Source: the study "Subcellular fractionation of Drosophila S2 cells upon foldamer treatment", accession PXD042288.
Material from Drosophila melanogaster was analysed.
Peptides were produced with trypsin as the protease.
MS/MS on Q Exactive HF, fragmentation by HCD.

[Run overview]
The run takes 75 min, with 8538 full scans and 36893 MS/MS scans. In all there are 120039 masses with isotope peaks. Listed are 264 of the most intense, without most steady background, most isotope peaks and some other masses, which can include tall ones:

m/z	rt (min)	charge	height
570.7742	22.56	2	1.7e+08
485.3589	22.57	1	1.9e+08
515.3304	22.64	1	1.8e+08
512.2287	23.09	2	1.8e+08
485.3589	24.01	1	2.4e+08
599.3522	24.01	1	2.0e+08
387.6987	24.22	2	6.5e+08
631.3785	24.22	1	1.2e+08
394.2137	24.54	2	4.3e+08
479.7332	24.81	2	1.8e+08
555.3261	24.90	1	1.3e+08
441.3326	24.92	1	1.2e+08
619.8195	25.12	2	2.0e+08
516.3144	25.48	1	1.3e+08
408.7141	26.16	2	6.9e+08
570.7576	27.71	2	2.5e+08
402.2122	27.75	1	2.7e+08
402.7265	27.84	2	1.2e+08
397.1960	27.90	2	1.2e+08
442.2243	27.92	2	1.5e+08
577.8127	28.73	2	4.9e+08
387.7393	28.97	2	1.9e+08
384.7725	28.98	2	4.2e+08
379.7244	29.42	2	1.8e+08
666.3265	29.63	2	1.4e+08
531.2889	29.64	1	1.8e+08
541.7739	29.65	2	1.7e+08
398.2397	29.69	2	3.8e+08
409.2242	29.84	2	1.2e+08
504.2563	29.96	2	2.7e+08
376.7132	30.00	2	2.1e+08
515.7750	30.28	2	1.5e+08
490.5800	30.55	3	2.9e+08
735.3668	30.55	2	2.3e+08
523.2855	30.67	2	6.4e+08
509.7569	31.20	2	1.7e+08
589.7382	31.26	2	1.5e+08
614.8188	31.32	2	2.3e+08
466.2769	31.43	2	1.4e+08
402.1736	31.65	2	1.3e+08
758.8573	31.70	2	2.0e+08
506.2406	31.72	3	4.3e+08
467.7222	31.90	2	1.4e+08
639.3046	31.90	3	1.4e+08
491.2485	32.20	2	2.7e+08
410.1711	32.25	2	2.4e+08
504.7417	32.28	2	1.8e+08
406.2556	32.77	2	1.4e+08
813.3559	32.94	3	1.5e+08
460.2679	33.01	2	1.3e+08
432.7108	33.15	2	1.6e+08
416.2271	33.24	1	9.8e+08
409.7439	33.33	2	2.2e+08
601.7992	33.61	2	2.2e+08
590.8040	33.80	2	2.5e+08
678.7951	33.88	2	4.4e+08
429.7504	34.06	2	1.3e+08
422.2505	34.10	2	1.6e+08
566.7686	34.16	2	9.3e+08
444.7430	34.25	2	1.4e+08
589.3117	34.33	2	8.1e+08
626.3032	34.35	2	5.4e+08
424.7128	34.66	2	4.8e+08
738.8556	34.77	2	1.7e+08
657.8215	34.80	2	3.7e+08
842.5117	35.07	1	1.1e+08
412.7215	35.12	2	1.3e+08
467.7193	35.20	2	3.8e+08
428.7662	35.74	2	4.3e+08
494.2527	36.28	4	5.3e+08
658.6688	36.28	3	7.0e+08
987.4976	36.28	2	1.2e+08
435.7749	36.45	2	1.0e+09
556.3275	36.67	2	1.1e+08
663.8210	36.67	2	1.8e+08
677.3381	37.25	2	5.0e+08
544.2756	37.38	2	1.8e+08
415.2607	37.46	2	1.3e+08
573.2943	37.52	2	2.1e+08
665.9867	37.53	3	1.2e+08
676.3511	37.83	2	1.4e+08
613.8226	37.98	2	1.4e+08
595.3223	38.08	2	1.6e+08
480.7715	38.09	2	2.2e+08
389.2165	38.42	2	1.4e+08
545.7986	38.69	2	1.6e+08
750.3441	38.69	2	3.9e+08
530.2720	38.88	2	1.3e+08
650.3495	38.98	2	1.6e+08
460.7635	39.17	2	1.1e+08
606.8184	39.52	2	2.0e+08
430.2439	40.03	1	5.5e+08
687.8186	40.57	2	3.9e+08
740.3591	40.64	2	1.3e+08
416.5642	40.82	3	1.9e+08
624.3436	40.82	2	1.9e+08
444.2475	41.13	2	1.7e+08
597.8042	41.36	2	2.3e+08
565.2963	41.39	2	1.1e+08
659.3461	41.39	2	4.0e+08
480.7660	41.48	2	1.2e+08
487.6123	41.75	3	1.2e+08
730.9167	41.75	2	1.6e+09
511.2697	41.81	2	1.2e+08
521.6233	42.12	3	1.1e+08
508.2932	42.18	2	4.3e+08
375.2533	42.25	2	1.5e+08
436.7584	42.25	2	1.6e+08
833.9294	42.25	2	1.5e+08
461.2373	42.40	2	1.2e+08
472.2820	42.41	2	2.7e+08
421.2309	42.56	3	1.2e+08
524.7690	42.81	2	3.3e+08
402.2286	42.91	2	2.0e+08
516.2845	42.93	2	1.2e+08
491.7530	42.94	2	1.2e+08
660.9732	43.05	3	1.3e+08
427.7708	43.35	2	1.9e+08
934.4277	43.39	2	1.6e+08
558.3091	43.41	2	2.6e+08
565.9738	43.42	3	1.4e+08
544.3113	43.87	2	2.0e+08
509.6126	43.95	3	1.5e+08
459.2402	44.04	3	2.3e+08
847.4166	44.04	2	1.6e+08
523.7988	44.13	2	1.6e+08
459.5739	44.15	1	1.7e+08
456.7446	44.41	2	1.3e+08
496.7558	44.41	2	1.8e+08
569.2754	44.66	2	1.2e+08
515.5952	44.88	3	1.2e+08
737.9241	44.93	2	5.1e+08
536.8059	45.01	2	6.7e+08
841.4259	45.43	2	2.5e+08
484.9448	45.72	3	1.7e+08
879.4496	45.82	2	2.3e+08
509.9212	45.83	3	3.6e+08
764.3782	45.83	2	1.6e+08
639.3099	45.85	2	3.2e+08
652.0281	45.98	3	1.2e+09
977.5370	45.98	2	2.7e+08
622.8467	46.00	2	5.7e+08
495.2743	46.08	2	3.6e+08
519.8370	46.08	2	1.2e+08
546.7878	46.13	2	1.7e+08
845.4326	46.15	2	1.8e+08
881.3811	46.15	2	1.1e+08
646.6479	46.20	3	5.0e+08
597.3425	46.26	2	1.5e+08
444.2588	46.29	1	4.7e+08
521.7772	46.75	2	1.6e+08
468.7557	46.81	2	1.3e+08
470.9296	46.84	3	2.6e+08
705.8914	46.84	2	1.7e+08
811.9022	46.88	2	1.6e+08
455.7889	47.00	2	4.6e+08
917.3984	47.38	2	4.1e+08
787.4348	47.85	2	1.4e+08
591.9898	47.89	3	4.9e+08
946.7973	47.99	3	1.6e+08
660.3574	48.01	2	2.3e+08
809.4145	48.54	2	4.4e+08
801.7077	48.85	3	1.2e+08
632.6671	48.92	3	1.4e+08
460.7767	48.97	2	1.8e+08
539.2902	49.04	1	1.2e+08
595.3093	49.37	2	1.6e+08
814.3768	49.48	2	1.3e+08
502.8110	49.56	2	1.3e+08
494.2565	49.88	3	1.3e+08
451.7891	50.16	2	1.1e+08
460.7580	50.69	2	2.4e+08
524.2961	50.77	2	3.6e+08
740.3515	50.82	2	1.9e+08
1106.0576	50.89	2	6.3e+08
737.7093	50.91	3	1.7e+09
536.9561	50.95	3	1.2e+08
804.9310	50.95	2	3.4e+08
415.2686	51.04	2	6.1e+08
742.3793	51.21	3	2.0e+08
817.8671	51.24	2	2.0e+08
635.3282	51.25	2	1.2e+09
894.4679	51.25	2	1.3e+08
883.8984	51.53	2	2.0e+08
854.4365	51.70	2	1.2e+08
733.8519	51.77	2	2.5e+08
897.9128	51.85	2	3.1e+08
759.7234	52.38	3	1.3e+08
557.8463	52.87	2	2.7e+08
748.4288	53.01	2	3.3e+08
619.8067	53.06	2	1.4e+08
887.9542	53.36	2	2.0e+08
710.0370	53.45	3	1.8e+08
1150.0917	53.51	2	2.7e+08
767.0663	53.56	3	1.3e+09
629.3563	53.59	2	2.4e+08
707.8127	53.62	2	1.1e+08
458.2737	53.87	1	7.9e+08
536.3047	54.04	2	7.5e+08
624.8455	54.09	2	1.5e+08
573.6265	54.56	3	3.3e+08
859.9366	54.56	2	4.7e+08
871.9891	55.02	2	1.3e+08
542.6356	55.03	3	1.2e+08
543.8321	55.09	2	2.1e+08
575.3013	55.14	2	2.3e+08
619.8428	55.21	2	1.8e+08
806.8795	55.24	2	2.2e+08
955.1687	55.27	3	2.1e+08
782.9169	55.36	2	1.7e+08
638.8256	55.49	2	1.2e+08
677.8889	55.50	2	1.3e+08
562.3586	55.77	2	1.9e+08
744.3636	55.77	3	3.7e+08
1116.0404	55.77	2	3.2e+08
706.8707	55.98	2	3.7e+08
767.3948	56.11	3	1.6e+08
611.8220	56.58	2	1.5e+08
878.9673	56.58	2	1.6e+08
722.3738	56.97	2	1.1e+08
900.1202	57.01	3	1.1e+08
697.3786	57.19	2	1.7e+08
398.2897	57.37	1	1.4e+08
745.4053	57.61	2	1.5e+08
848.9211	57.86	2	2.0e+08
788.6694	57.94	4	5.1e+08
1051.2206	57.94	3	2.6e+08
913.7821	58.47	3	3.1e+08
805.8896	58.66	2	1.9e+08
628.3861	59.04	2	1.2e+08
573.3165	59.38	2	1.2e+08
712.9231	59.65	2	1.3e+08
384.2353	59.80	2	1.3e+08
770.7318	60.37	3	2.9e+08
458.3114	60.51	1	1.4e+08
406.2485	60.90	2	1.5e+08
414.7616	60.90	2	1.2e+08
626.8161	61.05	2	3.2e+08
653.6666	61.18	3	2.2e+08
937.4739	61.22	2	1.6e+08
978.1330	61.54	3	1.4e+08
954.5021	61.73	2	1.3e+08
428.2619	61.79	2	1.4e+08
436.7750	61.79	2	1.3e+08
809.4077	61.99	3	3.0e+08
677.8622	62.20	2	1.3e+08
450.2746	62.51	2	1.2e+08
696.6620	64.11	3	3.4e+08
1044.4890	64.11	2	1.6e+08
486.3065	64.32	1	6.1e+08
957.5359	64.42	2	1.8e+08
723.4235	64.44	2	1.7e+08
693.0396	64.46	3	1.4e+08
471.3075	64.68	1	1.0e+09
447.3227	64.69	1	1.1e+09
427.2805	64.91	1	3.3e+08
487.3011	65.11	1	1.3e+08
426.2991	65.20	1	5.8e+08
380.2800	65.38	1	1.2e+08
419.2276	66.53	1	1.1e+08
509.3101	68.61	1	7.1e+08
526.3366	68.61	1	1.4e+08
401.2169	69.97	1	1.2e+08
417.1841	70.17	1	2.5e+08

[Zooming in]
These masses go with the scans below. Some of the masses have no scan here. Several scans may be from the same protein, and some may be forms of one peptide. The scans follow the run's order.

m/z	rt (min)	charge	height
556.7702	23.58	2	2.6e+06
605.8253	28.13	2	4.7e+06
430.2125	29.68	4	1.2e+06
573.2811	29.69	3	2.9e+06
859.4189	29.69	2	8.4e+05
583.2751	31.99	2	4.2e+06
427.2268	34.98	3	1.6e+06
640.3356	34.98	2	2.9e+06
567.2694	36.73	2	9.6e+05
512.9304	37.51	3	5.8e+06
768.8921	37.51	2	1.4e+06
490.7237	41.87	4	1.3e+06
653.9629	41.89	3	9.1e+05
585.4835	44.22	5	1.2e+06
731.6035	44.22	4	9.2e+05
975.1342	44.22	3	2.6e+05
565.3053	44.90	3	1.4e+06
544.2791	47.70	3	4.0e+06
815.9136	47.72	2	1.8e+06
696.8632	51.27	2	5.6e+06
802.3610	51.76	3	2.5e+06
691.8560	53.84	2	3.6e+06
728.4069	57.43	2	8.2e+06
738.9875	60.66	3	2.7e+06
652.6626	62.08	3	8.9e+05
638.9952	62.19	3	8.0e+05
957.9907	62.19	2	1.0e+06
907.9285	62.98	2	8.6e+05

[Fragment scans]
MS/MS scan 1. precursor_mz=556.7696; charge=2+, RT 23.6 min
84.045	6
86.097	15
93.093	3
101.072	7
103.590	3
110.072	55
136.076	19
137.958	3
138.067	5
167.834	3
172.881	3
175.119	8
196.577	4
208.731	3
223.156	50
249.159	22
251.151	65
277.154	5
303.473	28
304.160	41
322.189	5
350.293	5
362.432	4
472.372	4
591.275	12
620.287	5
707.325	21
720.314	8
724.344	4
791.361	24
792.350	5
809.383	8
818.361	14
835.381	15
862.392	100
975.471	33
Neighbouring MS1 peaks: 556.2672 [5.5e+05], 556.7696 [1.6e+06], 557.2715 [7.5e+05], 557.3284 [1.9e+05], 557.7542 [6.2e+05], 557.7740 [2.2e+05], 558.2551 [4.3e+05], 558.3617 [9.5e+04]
Candidate sequences:
#1 HLAAEATDER (confident, 99%)
From: 60S ribosomal export protein NMD3 (Nmd3, O46050)
Peak labels: imm(E-H2O) at 84.045 | imm(L/I) at 86.097 | imm(H) at 110.072 | y1 at 175.119 | a2 at 223.156 | b2 at 251.151 | y2 at 304.160 | b3 at 322.189 | y5 at 591.275 | y6 at 720.314 | y7 at 791.361 | b8 at 809.383 | y8 at 862.392 | y9 at 975.471

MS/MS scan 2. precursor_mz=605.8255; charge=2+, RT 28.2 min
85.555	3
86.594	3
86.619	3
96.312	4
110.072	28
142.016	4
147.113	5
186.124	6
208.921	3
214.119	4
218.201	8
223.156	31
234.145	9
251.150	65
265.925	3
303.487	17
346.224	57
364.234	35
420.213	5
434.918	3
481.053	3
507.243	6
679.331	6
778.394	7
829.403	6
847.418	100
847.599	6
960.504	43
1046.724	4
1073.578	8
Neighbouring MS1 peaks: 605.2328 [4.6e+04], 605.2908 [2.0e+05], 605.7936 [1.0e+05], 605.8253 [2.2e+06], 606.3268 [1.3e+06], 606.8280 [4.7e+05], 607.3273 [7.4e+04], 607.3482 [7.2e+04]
Candidate sequences:
#1 LHLDDNKIDK (tentative, 45%)
From: Chaoptin (chp, P12024), if the peptide is right
Peak labels: imm(H) at 110.072 | y1 at 147.113 | a2 at 223.156 | b2 at 251.150 | b3-H2O at 346.224 | b3 at 364.234 | y7-H2O at 829.403 | y7 at 847.418 | y8 at 960.504

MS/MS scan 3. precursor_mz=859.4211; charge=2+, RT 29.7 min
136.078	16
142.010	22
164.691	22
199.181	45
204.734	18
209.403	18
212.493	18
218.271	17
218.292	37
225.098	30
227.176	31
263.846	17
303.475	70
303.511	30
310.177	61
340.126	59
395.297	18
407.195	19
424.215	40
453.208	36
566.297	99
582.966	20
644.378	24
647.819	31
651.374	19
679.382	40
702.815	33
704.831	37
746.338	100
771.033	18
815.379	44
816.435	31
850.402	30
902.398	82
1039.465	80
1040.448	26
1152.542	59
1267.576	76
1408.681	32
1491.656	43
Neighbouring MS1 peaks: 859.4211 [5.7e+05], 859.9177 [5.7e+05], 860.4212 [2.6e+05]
Candidate sequences:
#1 LISHDIHSNNYNYK (confident, 99%)
From: 60S ribosomal export protein NMD3 (Nmd3, O46050)
Peak labels: imm(Y) at 136.078 | a2 at 199.181 | int(SH) at 225.098 | b2 at 227.176 | y2 at 310.177 | int(SHD) at 340.126 | y3-NH3 at 407.195 | y3 at 424.215 | int(ISHD) at 453.208 | b5 at 566.297 | b11 2+ at 647.819 | b6 at 679.382 | y11 2+ at 702.815 | b12 2+ at 704.831 | y12 2+ at 746.338 | y6 at 815.379 | b7 at 816.435 | precursor-H2O 2+ at 850.402 | y7 at 902.398 | y8 at 1039.465 | y9 at 1152.542 | y10 at 1267.576 | b12 at 1408.681 | y12 at 1491.656

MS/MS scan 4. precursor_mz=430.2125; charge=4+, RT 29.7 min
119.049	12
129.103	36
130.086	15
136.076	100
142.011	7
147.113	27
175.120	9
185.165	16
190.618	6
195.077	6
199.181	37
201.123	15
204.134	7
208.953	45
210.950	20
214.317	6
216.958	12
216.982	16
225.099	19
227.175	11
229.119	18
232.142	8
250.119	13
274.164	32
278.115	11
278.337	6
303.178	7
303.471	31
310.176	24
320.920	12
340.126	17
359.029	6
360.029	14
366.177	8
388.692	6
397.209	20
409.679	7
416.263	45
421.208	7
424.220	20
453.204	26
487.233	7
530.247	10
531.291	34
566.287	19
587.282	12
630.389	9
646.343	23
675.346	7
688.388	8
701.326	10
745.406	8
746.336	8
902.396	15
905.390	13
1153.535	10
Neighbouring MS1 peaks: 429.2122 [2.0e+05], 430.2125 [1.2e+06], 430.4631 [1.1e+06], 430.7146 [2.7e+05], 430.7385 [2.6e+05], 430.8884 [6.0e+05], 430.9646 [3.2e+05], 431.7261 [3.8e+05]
The same neutral mass as scan 3, in a different charge state and at about the same time. Recurring here: scan 3's b2, y2, y3, y7 and y12 2+.
Candidate sequences:
#1 LISHDIHSNNYNYK (confident, 99%)
From: 60S ribosomal export protein NMD3 (Nmd3, O46050)
Peak labels: y1-H2O at 129.103 | y1-NH3 at 130.086 | imm(Y) at 136.076 | y1 at 147.113 | a2 at 199.181 | b2 at 227.175 | y2 at 310.176 | int(SHD) at 340.126 | int(HDI) at 366.177 | y3 at 424.220 | y4 at 587.282 | y5 at 701.326 | y12 2+ at 746.336 | y7 at 902.396

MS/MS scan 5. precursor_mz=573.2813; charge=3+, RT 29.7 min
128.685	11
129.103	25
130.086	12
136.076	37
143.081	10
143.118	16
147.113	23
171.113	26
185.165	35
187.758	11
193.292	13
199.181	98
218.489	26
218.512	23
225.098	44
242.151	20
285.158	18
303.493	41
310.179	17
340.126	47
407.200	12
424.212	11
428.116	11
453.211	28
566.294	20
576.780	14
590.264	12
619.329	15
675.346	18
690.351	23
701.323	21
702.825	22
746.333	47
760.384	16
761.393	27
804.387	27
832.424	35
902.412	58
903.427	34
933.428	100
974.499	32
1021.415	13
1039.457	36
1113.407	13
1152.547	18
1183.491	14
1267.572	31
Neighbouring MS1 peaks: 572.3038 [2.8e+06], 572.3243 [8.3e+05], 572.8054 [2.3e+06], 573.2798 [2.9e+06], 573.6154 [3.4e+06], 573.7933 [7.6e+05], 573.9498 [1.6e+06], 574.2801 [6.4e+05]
The same neutral mass as scan 4, at another charge and at about the same time. Shared peaks include that scan's y1, y2, y3, y5, y7 and y12 2+.
Candidate sequences:
#1 LISHDIHSNNYNYK (confident, 99%)
From: 60S ribosomal export protein NMD3 (Nmd3, O46050)
Peak labels: y1-H2O at 129.103 | y1-NH3 at 130.086 | imm(Y) at 136.076 | y1 at 147.113 | a2 at 199.181 | y2 at 310.179 | int(SHD) at 340.126 | y3-NH3 at 407.200 | y3 at 424.212 | int(ISHD) at 453.211 | b5 at 566.294 | y9 2+ at 576.780 | y5 at 701.323 | y11 2+ at 702.825 | y12 2+ at 746.333 | y7 at 902.412 | y8 at 1039.457 | y9 at 1152.547 | y10 at 1267.572

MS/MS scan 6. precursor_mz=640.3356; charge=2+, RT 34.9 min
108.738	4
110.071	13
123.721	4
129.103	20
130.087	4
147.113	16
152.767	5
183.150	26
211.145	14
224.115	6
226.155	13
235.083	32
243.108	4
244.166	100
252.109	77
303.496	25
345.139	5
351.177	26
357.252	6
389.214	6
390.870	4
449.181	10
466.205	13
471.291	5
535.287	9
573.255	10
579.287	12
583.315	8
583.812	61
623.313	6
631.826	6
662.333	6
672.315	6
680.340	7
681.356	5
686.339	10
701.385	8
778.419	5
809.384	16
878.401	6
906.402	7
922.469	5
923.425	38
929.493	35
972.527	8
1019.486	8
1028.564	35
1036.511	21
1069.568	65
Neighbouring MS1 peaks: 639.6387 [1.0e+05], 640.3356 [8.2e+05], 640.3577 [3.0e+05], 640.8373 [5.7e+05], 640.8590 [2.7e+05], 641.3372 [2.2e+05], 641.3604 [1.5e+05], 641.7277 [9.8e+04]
Candidate sequences:
#1 NHVDITENIPK (confident, 99%)
From: 60S ribosomal export protein NMD3 (Nmd3, O46050)
Peak labels: imm(H) at 110.071 | y1-H2O at 129.103 | y1-NH3 at 130.087 | y1 at 147.113 | int(IP-CO) at 183.150 | int(IP) at 211.145 | a2 at 224.115 | y2-H2O at 226.155 | b2-NH3 at 235.083 | y2 at 244.166 | b2 at 252.109 | int(TEN) at 345.139 | b3 at 351.177 | y3 at 357.252 | b4-NH3 at 449.181 | b4 at 466.205 | y4 at 471.291 | b5 at 579.287 | y10 2+ at 583.315 | precursor-NH3 2+ at 631.826 | b6-H2O at 662.333 | b6 at 680.340 | y6 at 701.385 | b7 at 809.384 | b8-NH3 at 906.402 | b8 at 923.425 | y8 at 929.493 | b9-NH3 at 1019.486 | y9 at 1028.564 | b9 at 1036.511

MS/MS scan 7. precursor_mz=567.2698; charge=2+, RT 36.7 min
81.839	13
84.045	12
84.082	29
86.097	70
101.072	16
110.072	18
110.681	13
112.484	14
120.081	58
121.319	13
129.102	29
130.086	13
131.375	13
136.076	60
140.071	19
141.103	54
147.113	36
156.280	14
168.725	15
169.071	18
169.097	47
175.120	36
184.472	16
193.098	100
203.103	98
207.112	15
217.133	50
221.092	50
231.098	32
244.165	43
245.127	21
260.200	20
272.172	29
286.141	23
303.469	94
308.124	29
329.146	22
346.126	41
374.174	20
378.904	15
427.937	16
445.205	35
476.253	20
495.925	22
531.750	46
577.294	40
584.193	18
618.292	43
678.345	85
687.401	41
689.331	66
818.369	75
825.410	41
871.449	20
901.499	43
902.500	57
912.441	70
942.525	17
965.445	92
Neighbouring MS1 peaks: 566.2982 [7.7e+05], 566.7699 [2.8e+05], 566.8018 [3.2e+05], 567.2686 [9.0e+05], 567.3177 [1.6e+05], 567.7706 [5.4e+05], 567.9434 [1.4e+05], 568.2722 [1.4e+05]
Candidate sequences:
#1 APFEAVC[+58.0055]NPK (fairly confident, 90%)
From: 60S ribosomal export protein NMD3 (Nmd3, O46050)
Peak labels: imm(E-H2O) at 84.045 | imm(K-NH3) at 84.082 | imm(F) at 120.081 | y1-H2O at 129.102 | y1-NH3 at 130.086 | a2 at 141.103 | y1 at 147.113 | b2 at 169.097 | y2 at 244.165 | int(PFE) at 374.174 | b4 at 445.205 | y9 2+ at 531.750 | y5 at 618.292 | y6 at 689.331 | y7 at 818.369 | y8 at 965.445
Likely interfering peptide: GYSFTTTAER, 2+, precursor 566.77. Ions: y1 at 175.120 | b2 at 221.092 | b3 at 308.124 | y5 at 577.294 | y6 at 678.345 | y7 at 825.410 | y8 at 912.441

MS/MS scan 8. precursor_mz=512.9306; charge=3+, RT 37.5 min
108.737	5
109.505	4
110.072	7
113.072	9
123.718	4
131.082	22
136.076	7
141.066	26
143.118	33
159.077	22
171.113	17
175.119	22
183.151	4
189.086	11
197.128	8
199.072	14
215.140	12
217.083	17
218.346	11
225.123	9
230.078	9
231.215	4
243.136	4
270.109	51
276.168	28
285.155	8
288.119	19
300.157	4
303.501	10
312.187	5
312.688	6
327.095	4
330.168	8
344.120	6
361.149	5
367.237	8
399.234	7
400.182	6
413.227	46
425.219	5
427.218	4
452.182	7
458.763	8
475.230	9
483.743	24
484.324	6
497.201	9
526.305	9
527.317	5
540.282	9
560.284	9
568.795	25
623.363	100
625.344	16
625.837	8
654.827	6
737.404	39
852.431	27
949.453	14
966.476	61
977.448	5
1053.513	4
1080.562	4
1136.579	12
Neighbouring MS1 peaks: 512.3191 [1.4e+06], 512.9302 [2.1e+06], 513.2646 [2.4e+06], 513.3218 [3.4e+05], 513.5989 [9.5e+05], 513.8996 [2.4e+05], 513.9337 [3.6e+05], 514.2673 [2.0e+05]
Candidate sequences:
#1 ASELGINDNPIHTR (confident, 99%)
From: 60S ribosomal export protein NMD3 (Nmd3, O46050)
Peak labels: imm(H) at 110.072 | a2 at 131.082 | b2-H2O at 141.066 | int(LG-CO) at 143.118 | b2 at 159.077 | int(LG) at 171.113 | y1 at 175.119 | int(SE-CO) at 189.086 | int(SE-H2O) at 199.072 | int(EL-CO) at 215.140 | int(SE) at 217.083 | int(EL-H2O) at 225.123 | int(ND) at 230.078 | int(EL) at 243.136 | b3-H2O at 270.109 | y2 at 276.168 | int(GIN) at 285.155 | b3 at 288.119 | int(ELG) at 300.157 | y5 2+ at 312.187 | int(SEL) at 330.168 | int(NDN) at 344.120 | int(GIND) at 400.182 | y3 at 413.227 | y8-NH3 2+ at 475.230 | y8 2+ at 483.743 | y4 at 526.305 | y9 2+ at 540.282 | y10-NH3 2+ at 560.284 | y10 2+ at 568.795 | y5 at 623.363 | y11 2+ at 625.344 | y6 at 737.404 | y7 at 852.431 | y8-NH3 at 949.453 | y8 at 966.476 | y10 at 1136.579

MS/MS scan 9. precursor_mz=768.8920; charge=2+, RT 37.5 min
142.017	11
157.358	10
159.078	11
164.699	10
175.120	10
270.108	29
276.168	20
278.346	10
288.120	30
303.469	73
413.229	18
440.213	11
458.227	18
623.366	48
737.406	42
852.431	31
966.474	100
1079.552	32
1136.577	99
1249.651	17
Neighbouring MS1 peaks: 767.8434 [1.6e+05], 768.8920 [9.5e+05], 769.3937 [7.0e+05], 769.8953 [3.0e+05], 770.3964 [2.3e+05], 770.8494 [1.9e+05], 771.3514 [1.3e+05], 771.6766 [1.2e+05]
Same neutral mass as scan 8, in a different charge state and at about the same time. Recurring here: scan 8's y1, y2, y3, y5, y6, y7, y8 and y10.
Candidate sequences:
#1 ASELGINDNPIHTR (confident, 99%)
From: 60S ribosomal export protein NMD3 (Nmd3, O46050)
Peak labels: b2 at 159.078 | y1 at 175.120 | b3-H2O at 270.108 | y2 at 276.168 | b3 at 288.120 | y3 at 413.229 | b5-H2O at 440.213 | b5 at 458.227 | y5 at 623.366 | y6 at 737.406 | y7 at 852.431 | y8 at 966.474 | y9 at 1079.552 | y10 at 1136.577 | y11 at 1249.651

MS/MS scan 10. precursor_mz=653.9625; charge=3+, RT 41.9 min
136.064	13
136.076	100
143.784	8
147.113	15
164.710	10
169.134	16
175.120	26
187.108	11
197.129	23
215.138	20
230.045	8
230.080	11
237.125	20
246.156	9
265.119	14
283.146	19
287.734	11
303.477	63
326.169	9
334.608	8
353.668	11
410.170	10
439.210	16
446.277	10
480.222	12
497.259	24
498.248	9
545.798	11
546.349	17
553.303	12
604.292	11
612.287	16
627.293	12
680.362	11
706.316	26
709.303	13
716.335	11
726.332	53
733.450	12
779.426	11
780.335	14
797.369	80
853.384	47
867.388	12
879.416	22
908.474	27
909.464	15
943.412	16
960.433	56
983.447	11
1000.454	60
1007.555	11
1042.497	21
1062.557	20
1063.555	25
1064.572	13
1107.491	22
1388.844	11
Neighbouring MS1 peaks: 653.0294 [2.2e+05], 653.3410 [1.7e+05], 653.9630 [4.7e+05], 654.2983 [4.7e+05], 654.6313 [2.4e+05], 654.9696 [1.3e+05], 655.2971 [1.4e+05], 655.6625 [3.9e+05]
Candidate sequences:
#1 PEHGGLDFFYANDNHAR (confident, 99%)
From: 60S ribosomal export protein NMD3 (Nmd3, O46050)
Peak labels: imm(Y) at 136.076 | y1 at 175.120 | y2 at 246.156 | b7 2+ at 353.668 | int(DFF) at 410.170 | y4 at 497.259 | y5 at 612.287 | b7 at 706.316 | y6-NH3 at 709.303 | y6 at 726.332 | y7-NH3 at 780.335 | y7 at 797.369 | b8 at 853.384 | y15 2+ at 867.388 | y8-NH3 at 943.412 | y8 at 960.433 | b9 at 1000.454 | y9 at 1107.491

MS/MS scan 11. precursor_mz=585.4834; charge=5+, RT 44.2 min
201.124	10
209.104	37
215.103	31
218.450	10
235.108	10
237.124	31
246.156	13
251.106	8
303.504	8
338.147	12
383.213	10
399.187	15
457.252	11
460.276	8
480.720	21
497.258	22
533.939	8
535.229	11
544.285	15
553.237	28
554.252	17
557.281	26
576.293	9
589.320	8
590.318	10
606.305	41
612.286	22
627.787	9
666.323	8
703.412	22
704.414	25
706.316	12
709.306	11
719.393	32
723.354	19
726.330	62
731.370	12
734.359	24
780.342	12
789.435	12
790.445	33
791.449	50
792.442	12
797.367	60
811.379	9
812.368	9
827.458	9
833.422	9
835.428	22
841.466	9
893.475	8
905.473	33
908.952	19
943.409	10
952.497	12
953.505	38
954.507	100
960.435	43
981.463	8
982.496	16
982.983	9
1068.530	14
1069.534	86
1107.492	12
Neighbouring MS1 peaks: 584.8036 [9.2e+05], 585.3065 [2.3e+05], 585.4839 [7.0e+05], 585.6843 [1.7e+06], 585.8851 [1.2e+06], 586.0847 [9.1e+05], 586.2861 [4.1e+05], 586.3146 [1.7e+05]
Against scan 10, this peptide measures about 963.51 Da heavier. Shared peaks include that scan's y2, y4, y5, y6, y7, y8 and y9. Moved by the same mass, divided by the ion's charge: that scan's b7 2+ to 835.428 (b16 2+ here).
Candidate sequences:
#1 AHENTLGIKPEHGGLDFFYANDNHAR (confident, 99%)
From: 60S ribosomal export protein NMD3 (Nmd3, O46050)
Peak labels: b2 at 209.104 | int(YA) at 235.108 | y2 at 246.156 | b3 at 338.147 | y3 at 383.213 | y7 2+ at 399.187 | y8 2+ at 480.720 | y4 at 497.258 | b5-H2O at 535.229 | b5 at 553.237 | y9 2+ at 554.252 | b16 3+ at 557.281 | b17 3+ at 606.305 | y5 at 612.286 | y10 2+ at 627.787 | b6 at 666.323 | b7-NH3 at 706.316 | y6-NH3 at 709.306 | y6 at 726.330 | y19 3+ at 734.359 | y7-NH3 at 780.342 | y7 at 797.367 | b16 2+ at 835.428 | b17 2+ at 908.952 | y8-NH3 at 943.409 | y8 at 960.435 | b18 2+ at 982.496 | y9 at 1107.492

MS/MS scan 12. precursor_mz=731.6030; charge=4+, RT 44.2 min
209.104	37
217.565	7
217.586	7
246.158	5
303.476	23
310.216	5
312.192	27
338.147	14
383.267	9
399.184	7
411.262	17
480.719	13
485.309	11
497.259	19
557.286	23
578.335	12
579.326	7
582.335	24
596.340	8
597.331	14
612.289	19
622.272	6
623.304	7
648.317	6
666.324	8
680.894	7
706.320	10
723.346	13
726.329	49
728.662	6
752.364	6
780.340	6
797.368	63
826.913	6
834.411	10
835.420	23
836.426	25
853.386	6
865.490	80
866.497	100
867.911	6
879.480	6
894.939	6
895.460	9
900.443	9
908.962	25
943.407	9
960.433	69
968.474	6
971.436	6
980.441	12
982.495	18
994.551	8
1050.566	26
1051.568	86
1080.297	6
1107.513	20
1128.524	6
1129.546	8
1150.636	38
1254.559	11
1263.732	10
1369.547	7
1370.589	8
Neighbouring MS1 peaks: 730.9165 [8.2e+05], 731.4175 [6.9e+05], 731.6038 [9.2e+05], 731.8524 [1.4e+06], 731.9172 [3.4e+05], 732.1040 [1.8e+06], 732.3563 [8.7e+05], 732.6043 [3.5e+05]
Same neutral mass as scan 11, in a different charge state and at about the same time. Recurring here: scan 11's y4, y5, y6, y7, y7 2+, y8, y8 2+ and y9.
Candidate sequences:
#1 AHENTLGIKPEHGGLDFFYANDNHAR (confident, 99%)
From: 60S ribosomal export protein NMD3 (Nmd3, O46050)
Peak labels: b2 at 209.104 | y2 at 246.158 | b3 at 338.147 | y7 2+ at 399.184 | y8 2+ at 480.719 | y4 at 497.259 | b16 3+ at 557.286 | y5 at 612.289 | b6-H2O at 648.317 | b6 at 666.324 | b7-NH3 at 706.320 | b7 at 723.346 | y6 at 726.329 | y7-NH3 at 780.340 | y7 at 797.368 | b16-NH3 2+ at 826.913 | b16 2+ at 835.420 | b8 at 836.426 | b17-NH3 2+ at 900.443 | b17 2+ at 908.962 | y8-NH3 at 943.407 | y8 at 960.433 | y17-H2O 2+ at 971.436 | y17 2+ at 980.441 | b18 2+ at 982.495 | y9 at 1107.513 | y20 2+ at 1129.546 | y10 at 1254.559

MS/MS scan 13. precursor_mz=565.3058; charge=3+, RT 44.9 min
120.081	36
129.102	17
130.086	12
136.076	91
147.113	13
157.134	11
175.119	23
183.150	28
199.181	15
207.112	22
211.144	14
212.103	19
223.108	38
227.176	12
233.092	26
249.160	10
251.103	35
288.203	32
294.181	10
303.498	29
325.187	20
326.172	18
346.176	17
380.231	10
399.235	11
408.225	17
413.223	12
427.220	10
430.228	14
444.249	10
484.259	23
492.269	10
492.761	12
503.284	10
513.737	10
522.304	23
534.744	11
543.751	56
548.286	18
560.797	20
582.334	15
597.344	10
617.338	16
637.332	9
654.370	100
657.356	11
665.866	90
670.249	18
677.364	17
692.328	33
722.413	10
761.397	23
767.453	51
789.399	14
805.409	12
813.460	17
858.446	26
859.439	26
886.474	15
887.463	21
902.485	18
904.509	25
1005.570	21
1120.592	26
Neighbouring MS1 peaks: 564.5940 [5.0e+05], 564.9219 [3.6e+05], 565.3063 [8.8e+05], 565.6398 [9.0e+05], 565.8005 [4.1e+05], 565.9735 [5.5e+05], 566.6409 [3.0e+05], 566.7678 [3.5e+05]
Candidate sequences: unassigned

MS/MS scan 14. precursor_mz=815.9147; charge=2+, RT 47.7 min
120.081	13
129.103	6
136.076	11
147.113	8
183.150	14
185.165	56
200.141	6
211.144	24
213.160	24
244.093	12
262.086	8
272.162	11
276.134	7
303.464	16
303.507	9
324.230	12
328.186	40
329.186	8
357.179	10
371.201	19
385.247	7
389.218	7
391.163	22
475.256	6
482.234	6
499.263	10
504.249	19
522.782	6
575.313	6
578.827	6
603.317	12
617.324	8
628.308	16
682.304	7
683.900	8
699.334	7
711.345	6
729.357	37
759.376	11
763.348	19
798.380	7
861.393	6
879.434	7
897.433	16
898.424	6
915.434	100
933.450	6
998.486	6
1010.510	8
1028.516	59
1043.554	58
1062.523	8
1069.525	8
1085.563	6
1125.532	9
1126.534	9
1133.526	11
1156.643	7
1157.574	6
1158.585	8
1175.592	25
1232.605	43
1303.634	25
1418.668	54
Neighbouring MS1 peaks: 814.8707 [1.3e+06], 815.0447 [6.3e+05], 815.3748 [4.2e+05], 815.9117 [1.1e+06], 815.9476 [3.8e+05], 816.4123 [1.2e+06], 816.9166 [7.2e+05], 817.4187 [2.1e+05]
Candidate sequences:
#1 LVDAGFIWTEQHSK (confident, 99%)
From: 60S ribosomal export protein NMD3 (Nmd3, O46050)
Peak labels: imm(F) at 120.081 | y1-H2O at 129.103 | y1 at 147.113 | a2 at 185.165 | b2 at 213.160 | int(DAG) at 244.093 | int(AGF) at 276.134 | b3 at 328.186 | y3 at 371.201 | int(AGFI) at 389.218 | int(DAGF) at 391.163 | y4-NH3 at 482.234 | y4 at 499.263 | b6 at 603.317 | y5 at 628.308 | b12 2+ at 699.334 | y6-H2O at 711.345 | y6 at 729.357 | y13 2+ at 759.376 | y7-H2O at 897.433 | y7 at 915.434 | y8-H2O at 1010.510 | y8 at 1028.516 | y9-H2O at 1157.574 | y9-H2O iso1 at 1158.585 | y9 at 1175.592 | y10 at 1232.605 | y11 at 1303.634 | y12 at 1418.668

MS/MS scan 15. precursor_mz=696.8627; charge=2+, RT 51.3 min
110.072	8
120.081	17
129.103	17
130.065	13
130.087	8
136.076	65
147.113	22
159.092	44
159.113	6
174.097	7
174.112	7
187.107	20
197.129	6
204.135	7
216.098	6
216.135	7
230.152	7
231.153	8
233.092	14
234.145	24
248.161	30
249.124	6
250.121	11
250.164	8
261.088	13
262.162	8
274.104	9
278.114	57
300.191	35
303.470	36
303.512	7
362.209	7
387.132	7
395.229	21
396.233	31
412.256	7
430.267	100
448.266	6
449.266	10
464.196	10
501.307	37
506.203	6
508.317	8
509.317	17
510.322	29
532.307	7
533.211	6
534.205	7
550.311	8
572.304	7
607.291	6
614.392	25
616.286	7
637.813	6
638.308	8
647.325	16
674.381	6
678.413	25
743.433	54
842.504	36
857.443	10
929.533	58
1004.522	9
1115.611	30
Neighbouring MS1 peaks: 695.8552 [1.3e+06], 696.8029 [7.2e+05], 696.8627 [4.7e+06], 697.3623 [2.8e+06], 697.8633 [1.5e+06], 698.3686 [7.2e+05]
Candidate sequences:
#1 YNWSVEIAPVSK (confident, 99%)
From: 60S ribosomal export protein NMD3 (Nmd3, O46050)
Peak labels: y1-H2O at 129.103 | y1-NH3 at 130.087 | imm(Y) at 136.076 | y1 at 147.113 | imm(W) at 159.092 | int(SV-CO) at 159.113 | int(SV) at 187.107 | int(PV) at 197.129 | y2-H2O at 216.135 | y2 at 234.145 | a2 at 250.121 | b2-NH3 at 261.088 | b2 at 278.114 | y4-H2O at 412.256 | y4 at 430.267 | b3 at 464.196 | y5 at 501.307 | b4-H2O at 533.211 | b4-NH3 at 534.205 | y6 at 614.392 | y7 at 743.433 | y8 at 842.504 | y9 at 929.533 | y10 at 1115.611

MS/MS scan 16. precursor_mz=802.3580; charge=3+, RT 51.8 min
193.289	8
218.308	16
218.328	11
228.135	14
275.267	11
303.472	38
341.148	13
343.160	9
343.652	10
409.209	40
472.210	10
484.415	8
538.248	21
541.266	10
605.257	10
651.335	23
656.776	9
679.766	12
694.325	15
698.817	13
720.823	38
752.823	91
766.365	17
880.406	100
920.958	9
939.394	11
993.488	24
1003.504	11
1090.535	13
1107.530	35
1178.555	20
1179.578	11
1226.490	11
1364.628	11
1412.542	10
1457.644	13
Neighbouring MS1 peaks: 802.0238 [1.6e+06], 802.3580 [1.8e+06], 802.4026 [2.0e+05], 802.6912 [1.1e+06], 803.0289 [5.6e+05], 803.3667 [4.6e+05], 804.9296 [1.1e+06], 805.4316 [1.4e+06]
Candidate sequences:
#1 VGDSVM(ox)GYNTGEANINDLEFDK selected as M+1 (fairly confident, 95%)
From: 60S ribosomal export protein NMD3 (Nmd3, O46050)
Peak labels: int(NI) at 228.135 | b4-H2O at 341.148 | int(IND) at 343.160 | y3 at 409.209 | y4 at 538.248 | b6 at 605.257 | y5 at 651.335 | y6 at 766.365 | y7 at 880.406 | b9 at 939.394 | y8 at 993.488 | y9 at 1107.530 | y10 at 1178.555 | b12 at 1226.490 | y12 at 1364.628

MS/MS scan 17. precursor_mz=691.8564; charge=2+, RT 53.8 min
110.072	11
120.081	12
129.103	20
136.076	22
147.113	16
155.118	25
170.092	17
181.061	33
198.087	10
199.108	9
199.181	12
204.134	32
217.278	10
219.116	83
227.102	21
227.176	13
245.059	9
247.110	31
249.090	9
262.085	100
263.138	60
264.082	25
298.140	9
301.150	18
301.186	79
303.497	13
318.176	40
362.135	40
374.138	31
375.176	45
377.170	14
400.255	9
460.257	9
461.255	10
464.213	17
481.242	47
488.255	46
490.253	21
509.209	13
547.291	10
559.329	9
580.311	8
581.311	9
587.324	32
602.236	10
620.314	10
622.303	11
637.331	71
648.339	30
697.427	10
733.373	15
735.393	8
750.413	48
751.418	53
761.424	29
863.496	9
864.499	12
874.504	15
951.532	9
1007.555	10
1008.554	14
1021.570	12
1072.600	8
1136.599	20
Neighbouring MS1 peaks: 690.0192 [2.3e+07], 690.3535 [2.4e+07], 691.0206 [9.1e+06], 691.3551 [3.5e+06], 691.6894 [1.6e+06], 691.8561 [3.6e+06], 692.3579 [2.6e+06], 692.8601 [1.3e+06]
Candidate sequences:
#1 M(ox)VDFLLTM(ox)VPGK (confident, 99%)
From: 60S ribosomal export protein NMD3 (Nmd3, O46050)
Peak labels: imm(F) at 120.081 | y1-H2O at 129.103 | y1 at 147.113 | y2 at 204.134 | a2 at 219.116 | b2 at 247.110 | b3-CH4SO at 298.140 | y3 at 301.186 | b3 at 362.135 | y4 at 400.255 | b4 at 509.209 | y5 at 547.291 | y6 at 648.339 | y7-CH4SO at 697.427 | y7 at 761.424 | y8 at 874.504 | y9 at 1021.570 | y10-CH4SO at 1072.600 | y10 at 1136.599

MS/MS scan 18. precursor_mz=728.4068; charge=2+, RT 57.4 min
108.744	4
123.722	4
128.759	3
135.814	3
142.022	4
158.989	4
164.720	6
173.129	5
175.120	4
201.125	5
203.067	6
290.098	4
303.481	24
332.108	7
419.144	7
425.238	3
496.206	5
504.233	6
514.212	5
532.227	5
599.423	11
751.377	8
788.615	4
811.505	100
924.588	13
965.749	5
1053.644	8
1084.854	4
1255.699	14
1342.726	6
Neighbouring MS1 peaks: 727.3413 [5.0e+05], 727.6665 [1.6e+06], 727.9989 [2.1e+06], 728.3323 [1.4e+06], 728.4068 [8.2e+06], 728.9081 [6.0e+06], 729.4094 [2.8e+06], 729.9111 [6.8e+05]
Candidate sequences:
#1 LSSDEIPDVILVR (confident, 99%)
From: 60S ribosomal export protein NMD3 (Nmd3, O46050)
Peak labels: a2 at 173.129 | y1 at 175.120 | b2 at 201.125 | int(SD) at 203.067 | int(SSD) at 290.098 | int(SDE) at 332.108 | int(SSDE) at 419.144 | int(IPDV) at 425.238 | a5 at 504.233 | b5-H2O at 514.212 | b5 at 532.227 | y5 at 599.423 | y7 at 811.505 | y8 at 924.588 | y9 at 1053.644 | y11 at 1255.699 | y12 at 1342.726

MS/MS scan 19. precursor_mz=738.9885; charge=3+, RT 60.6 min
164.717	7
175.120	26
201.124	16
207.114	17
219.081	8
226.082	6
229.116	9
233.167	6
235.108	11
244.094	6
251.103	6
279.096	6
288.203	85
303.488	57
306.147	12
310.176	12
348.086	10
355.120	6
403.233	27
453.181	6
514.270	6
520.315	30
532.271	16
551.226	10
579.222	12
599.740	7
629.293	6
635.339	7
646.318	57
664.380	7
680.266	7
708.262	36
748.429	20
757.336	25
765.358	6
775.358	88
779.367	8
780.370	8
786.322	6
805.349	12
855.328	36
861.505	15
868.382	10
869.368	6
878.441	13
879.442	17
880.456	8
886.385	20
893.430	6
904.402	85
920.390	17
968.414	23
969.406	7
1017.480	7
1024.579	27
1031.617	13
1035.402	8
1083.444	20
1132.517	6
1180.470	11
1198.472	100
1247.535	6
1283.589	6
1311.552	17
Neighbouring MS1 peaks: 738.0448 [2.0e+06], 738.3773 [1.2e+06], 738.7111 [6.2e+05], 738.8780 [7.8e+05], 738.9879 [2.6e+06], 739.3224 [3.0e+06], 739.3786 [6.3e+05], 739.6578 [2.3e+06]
Candidate sequences:
#1 YDYHEFLDDLEENEDIR (confident, 99%)
From: 60S ribosomal export protein NMD3 (Nmd3, O46050)
Peak labels: y1 at 175.120 | int(LD-CO) at 201.124 | int(EN-H2O) at 226.082 | int(LD) at 229.116 | int(EN) at 244.094 | a2 at 251.103 | b2 at 279.096 | y2 at 288.203 | y3 at 403.233 | y4-H2O at 514.270 | y4 at 532.271 | a4 at 551.226 | b4 at 579.222 | b9 2+ at 599.740 | y5-NH3 at 629.293 | y5 at 646.318 | a5 at 680.266 | b5 at 708.262 | y6-H2O at 757.336 | y6 at 775.358 | b6 at 855.328 | y7-H2O at 886.385 | y7 at 904.402 | b7 at 968.414 | y8 at 1017.480 | b8 at 1083.444 | y9 at 1132.517 | b9-H2O at 1180.470 | b9 at 1198.472 | y10 at 1247.535 | b10 at 1311.552

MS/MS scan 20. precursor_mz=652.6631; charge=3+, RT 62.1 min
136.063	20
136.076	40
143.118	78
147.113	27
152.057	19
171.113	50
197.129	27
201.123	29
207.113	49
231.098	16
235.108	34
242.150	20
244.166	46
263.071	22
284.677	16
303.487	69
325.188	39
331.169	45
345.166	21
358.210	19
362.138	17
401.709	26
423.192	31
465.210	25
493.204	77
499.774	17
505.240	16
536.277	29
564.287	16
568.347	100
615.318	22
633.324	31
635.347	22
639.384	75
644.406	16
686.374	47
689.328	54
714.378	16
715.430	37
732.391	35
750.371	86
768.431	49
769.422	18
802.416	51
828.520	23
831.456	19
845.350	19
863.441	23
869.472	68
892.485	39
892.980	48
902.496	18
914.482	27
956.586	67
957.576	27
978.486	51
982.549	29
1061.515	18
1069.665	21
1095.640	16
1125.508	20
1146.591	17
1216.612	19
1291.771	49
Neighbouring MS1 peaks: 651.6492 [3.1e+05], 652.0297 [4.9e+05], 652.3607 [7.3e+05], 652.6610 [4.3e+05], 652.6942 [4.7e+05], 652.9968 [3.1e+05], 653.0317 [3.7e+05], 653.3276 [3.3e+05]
Candidate sequences:
#1 QLVEYVVM(ox)DIDVIM(ox)EK (confident, 99%)
From: 60S ribosomal export protein NMD3 (Nmd3, O46050)
Peak labels: imm(Y) at 136.076 | y1 at 147.113 | b2 at 242.150 | int(VM(ox)D) at 362.138 | y3 at 423.192 | y4 at 536.277 | b5-H2O at 615.318 | b5 at 633.324 | y5 at 635.347 | y6-CH4SO at 686.374 | b6-H2O at 714.378 | b6 at 732.391 | y6 at 750.371 | b7 at 831.456 | y7 at 863.441 | y8-CH4SO at 914.482 | b8 at 978.486 | y9-CH4SO at 1061.515 | y9 at 1125.508
Likely interfering peptide: VAPEEHPVLLTEAPLNPK, 3+, precursor 652.03. Ions: b2 at 171.113 | y2 at 244.166 | y3 at 358.210 | y5 at 568.347 | y6 at 639.384 | y8 at 869.472 | y9 at 982.549 | y10 at 1095.640

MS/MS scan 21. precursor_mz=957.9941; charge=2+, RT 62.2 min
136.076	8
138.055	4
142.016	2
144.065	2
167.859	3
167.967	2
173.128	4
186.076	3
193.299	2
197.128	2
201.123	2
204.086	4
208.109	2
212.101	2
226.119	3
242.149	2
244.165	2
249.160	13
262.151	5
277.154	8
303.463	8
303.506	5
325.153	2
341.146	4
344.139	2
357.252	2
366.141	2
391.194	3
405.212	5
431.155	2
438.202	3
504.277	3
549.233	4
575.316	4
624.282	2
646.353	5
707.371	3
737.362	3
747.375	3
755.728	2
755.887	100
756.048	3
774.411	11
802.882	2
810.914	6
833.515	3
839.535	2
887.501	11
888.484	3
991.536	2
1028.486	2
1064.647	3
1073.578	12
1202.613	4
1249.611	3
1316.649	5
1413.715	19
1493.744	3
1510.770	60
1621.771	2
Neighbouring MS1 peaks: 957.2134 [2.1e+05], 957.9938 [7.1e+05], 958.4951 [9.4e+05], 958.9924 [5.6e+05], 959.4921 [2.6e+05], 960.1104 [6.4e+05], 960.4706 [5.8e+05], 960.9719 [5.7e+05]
Candidate sequences:
#1 YLQPPNEWIQAALESR (confident, 99%)
From: 60S ribosomal export protein NMD3 (Nmd3, O46050)
Peak labels: imm(Y) at 136.076 | int(QP) at 226.119 | int(LQ) at 242.149 | a2 at 249.160 | y2 at 262.151 | b2 at 277.154 | int(PNE) at 341.146 | y3 at 391.194 | b3 at 405.212 | int(PPNE) at 438.202 | y4 at 504.277 | y5 at 575.316 | int(PPNEW) at 624.282 | y6 at 646.353 | int(PPNEWI) at 737.362 | y13-NH3 2+ at 747.375 | y13 2+ at 755.887 | y7 at 774.411 | y14-H2O 2+ at 810.914 | y8 at 887.501 | b8 at 1028.486 | y9 at 1073.578 | y10 at 1202.613 | y11 at 1316.649 | y12 at 1413.715 | y13-NH3 at 1493.744 | y13 at 1510.770

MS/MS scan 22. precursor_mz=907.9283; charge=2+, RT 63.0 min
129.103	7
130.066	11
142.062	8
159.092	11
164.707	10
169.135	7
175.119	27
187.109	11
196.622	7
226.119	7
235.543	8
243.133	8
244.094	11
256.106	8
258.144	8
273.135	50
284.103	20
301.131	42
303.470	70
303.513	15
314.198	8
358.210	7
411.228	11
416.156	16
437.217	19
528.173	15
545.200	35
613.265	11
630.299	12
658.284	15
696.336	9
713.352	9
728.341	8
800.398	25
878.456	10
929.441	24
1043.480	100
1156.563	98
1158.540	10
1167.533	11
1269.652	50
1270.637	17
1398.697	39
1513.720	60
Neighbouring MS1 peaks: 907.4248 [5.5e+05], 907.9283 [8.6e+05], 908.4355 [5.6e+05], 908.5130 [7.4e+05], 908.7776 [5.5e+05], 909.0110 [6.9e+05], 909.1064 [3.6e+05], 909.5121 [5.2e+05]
Candidate sequences: no peptide assigned

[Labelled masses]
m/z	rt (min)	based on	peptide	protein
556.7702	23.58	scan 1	HLAAEATDER	Nmd3
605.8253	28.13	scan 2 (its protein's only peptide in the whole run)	LHLDDNKIDK (only a guess)	chp, if the peptide is right (rests on one peptide)
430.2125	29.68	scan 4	LISHDIHSNNYNYK	Nmd3
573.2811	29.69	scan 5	LISHDIHSNNYNYK	Nmd3
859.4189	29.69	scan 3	LISHDIHSNNYNYK	Nmd3
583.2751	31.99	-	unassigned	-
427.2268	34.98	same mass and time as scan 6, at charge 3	NHVDITENIPK	Nmd3
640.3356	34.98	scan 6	NHVDITENIPK	Nmd3
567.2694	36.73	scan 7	APFEAVC[+58.0055]NPK	Nmd3
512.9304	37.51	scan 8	ASELGINDNPIHTR	Nmd3
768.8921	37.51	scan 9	ASELGINDNPIHTR	Nmd3
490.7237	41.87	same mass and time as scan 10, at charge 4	PEHGGLDFFYANDNHAR	Nmd3
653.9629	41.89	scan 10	PEHGGLDFFYANDNHAR	Nmd3
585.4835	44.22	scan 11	AHENTLGIKPEHGGLDFFYANDNHAR	Nmd3
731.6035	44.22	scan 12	AHENTLGIKPEHGGLDFFYANDNHAR	Nmd3
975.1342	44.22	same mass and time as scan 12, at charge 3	AHENTLGIKPEHGGLDFFYANDNHAR	Nmd3
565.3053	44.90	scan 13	unassigned	-
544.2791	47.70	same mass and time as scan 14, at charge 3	LVDAGFIWTEQHSK	Nmd3
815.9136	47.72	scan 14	LVDAGFIWTEQHSK	Nmd3
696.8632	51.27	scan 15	YNWSVEIAPVSK	Nmd3
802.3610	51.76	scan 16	VGDSVM(ox)GYNTGEANINDLEFDK selected as M+1	Nmd3
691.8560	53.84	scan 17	M(ox)VDFLLTM(ox)VPGK	Nmd3
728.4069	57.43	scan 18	LSSDEIPDVILVR	Nmd3
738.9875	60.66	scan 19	YDYHEFLDDLEENEDIR	Nmd3
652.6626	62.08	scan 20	QLVEYVVM(ox)DIDVIM(ox)EK	Nmd3
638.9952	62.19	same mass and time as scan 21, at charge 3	YLQPPNEWIQAALESR	Nmd3
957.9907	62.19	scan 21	YLQPPNEWIQAALESR	Nmd3
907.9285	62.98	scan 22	unassigned	-

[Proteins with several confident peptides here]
- Scans 1, 3, 4, 5, 6, 7, 8, 9, 10, 11, 12, 14, 15, 16, 17, 18, 19, 20 and 21: 15 peptides of 60S ribosomal export protein NMD3 (Nmd3, O46050). These scans cover residues 48-58, 71-86, 104-117, 190-215, 217-228, 235-260, 311-336, 361-374, 383-417, 435-444 and 447-463 of its 521 residues.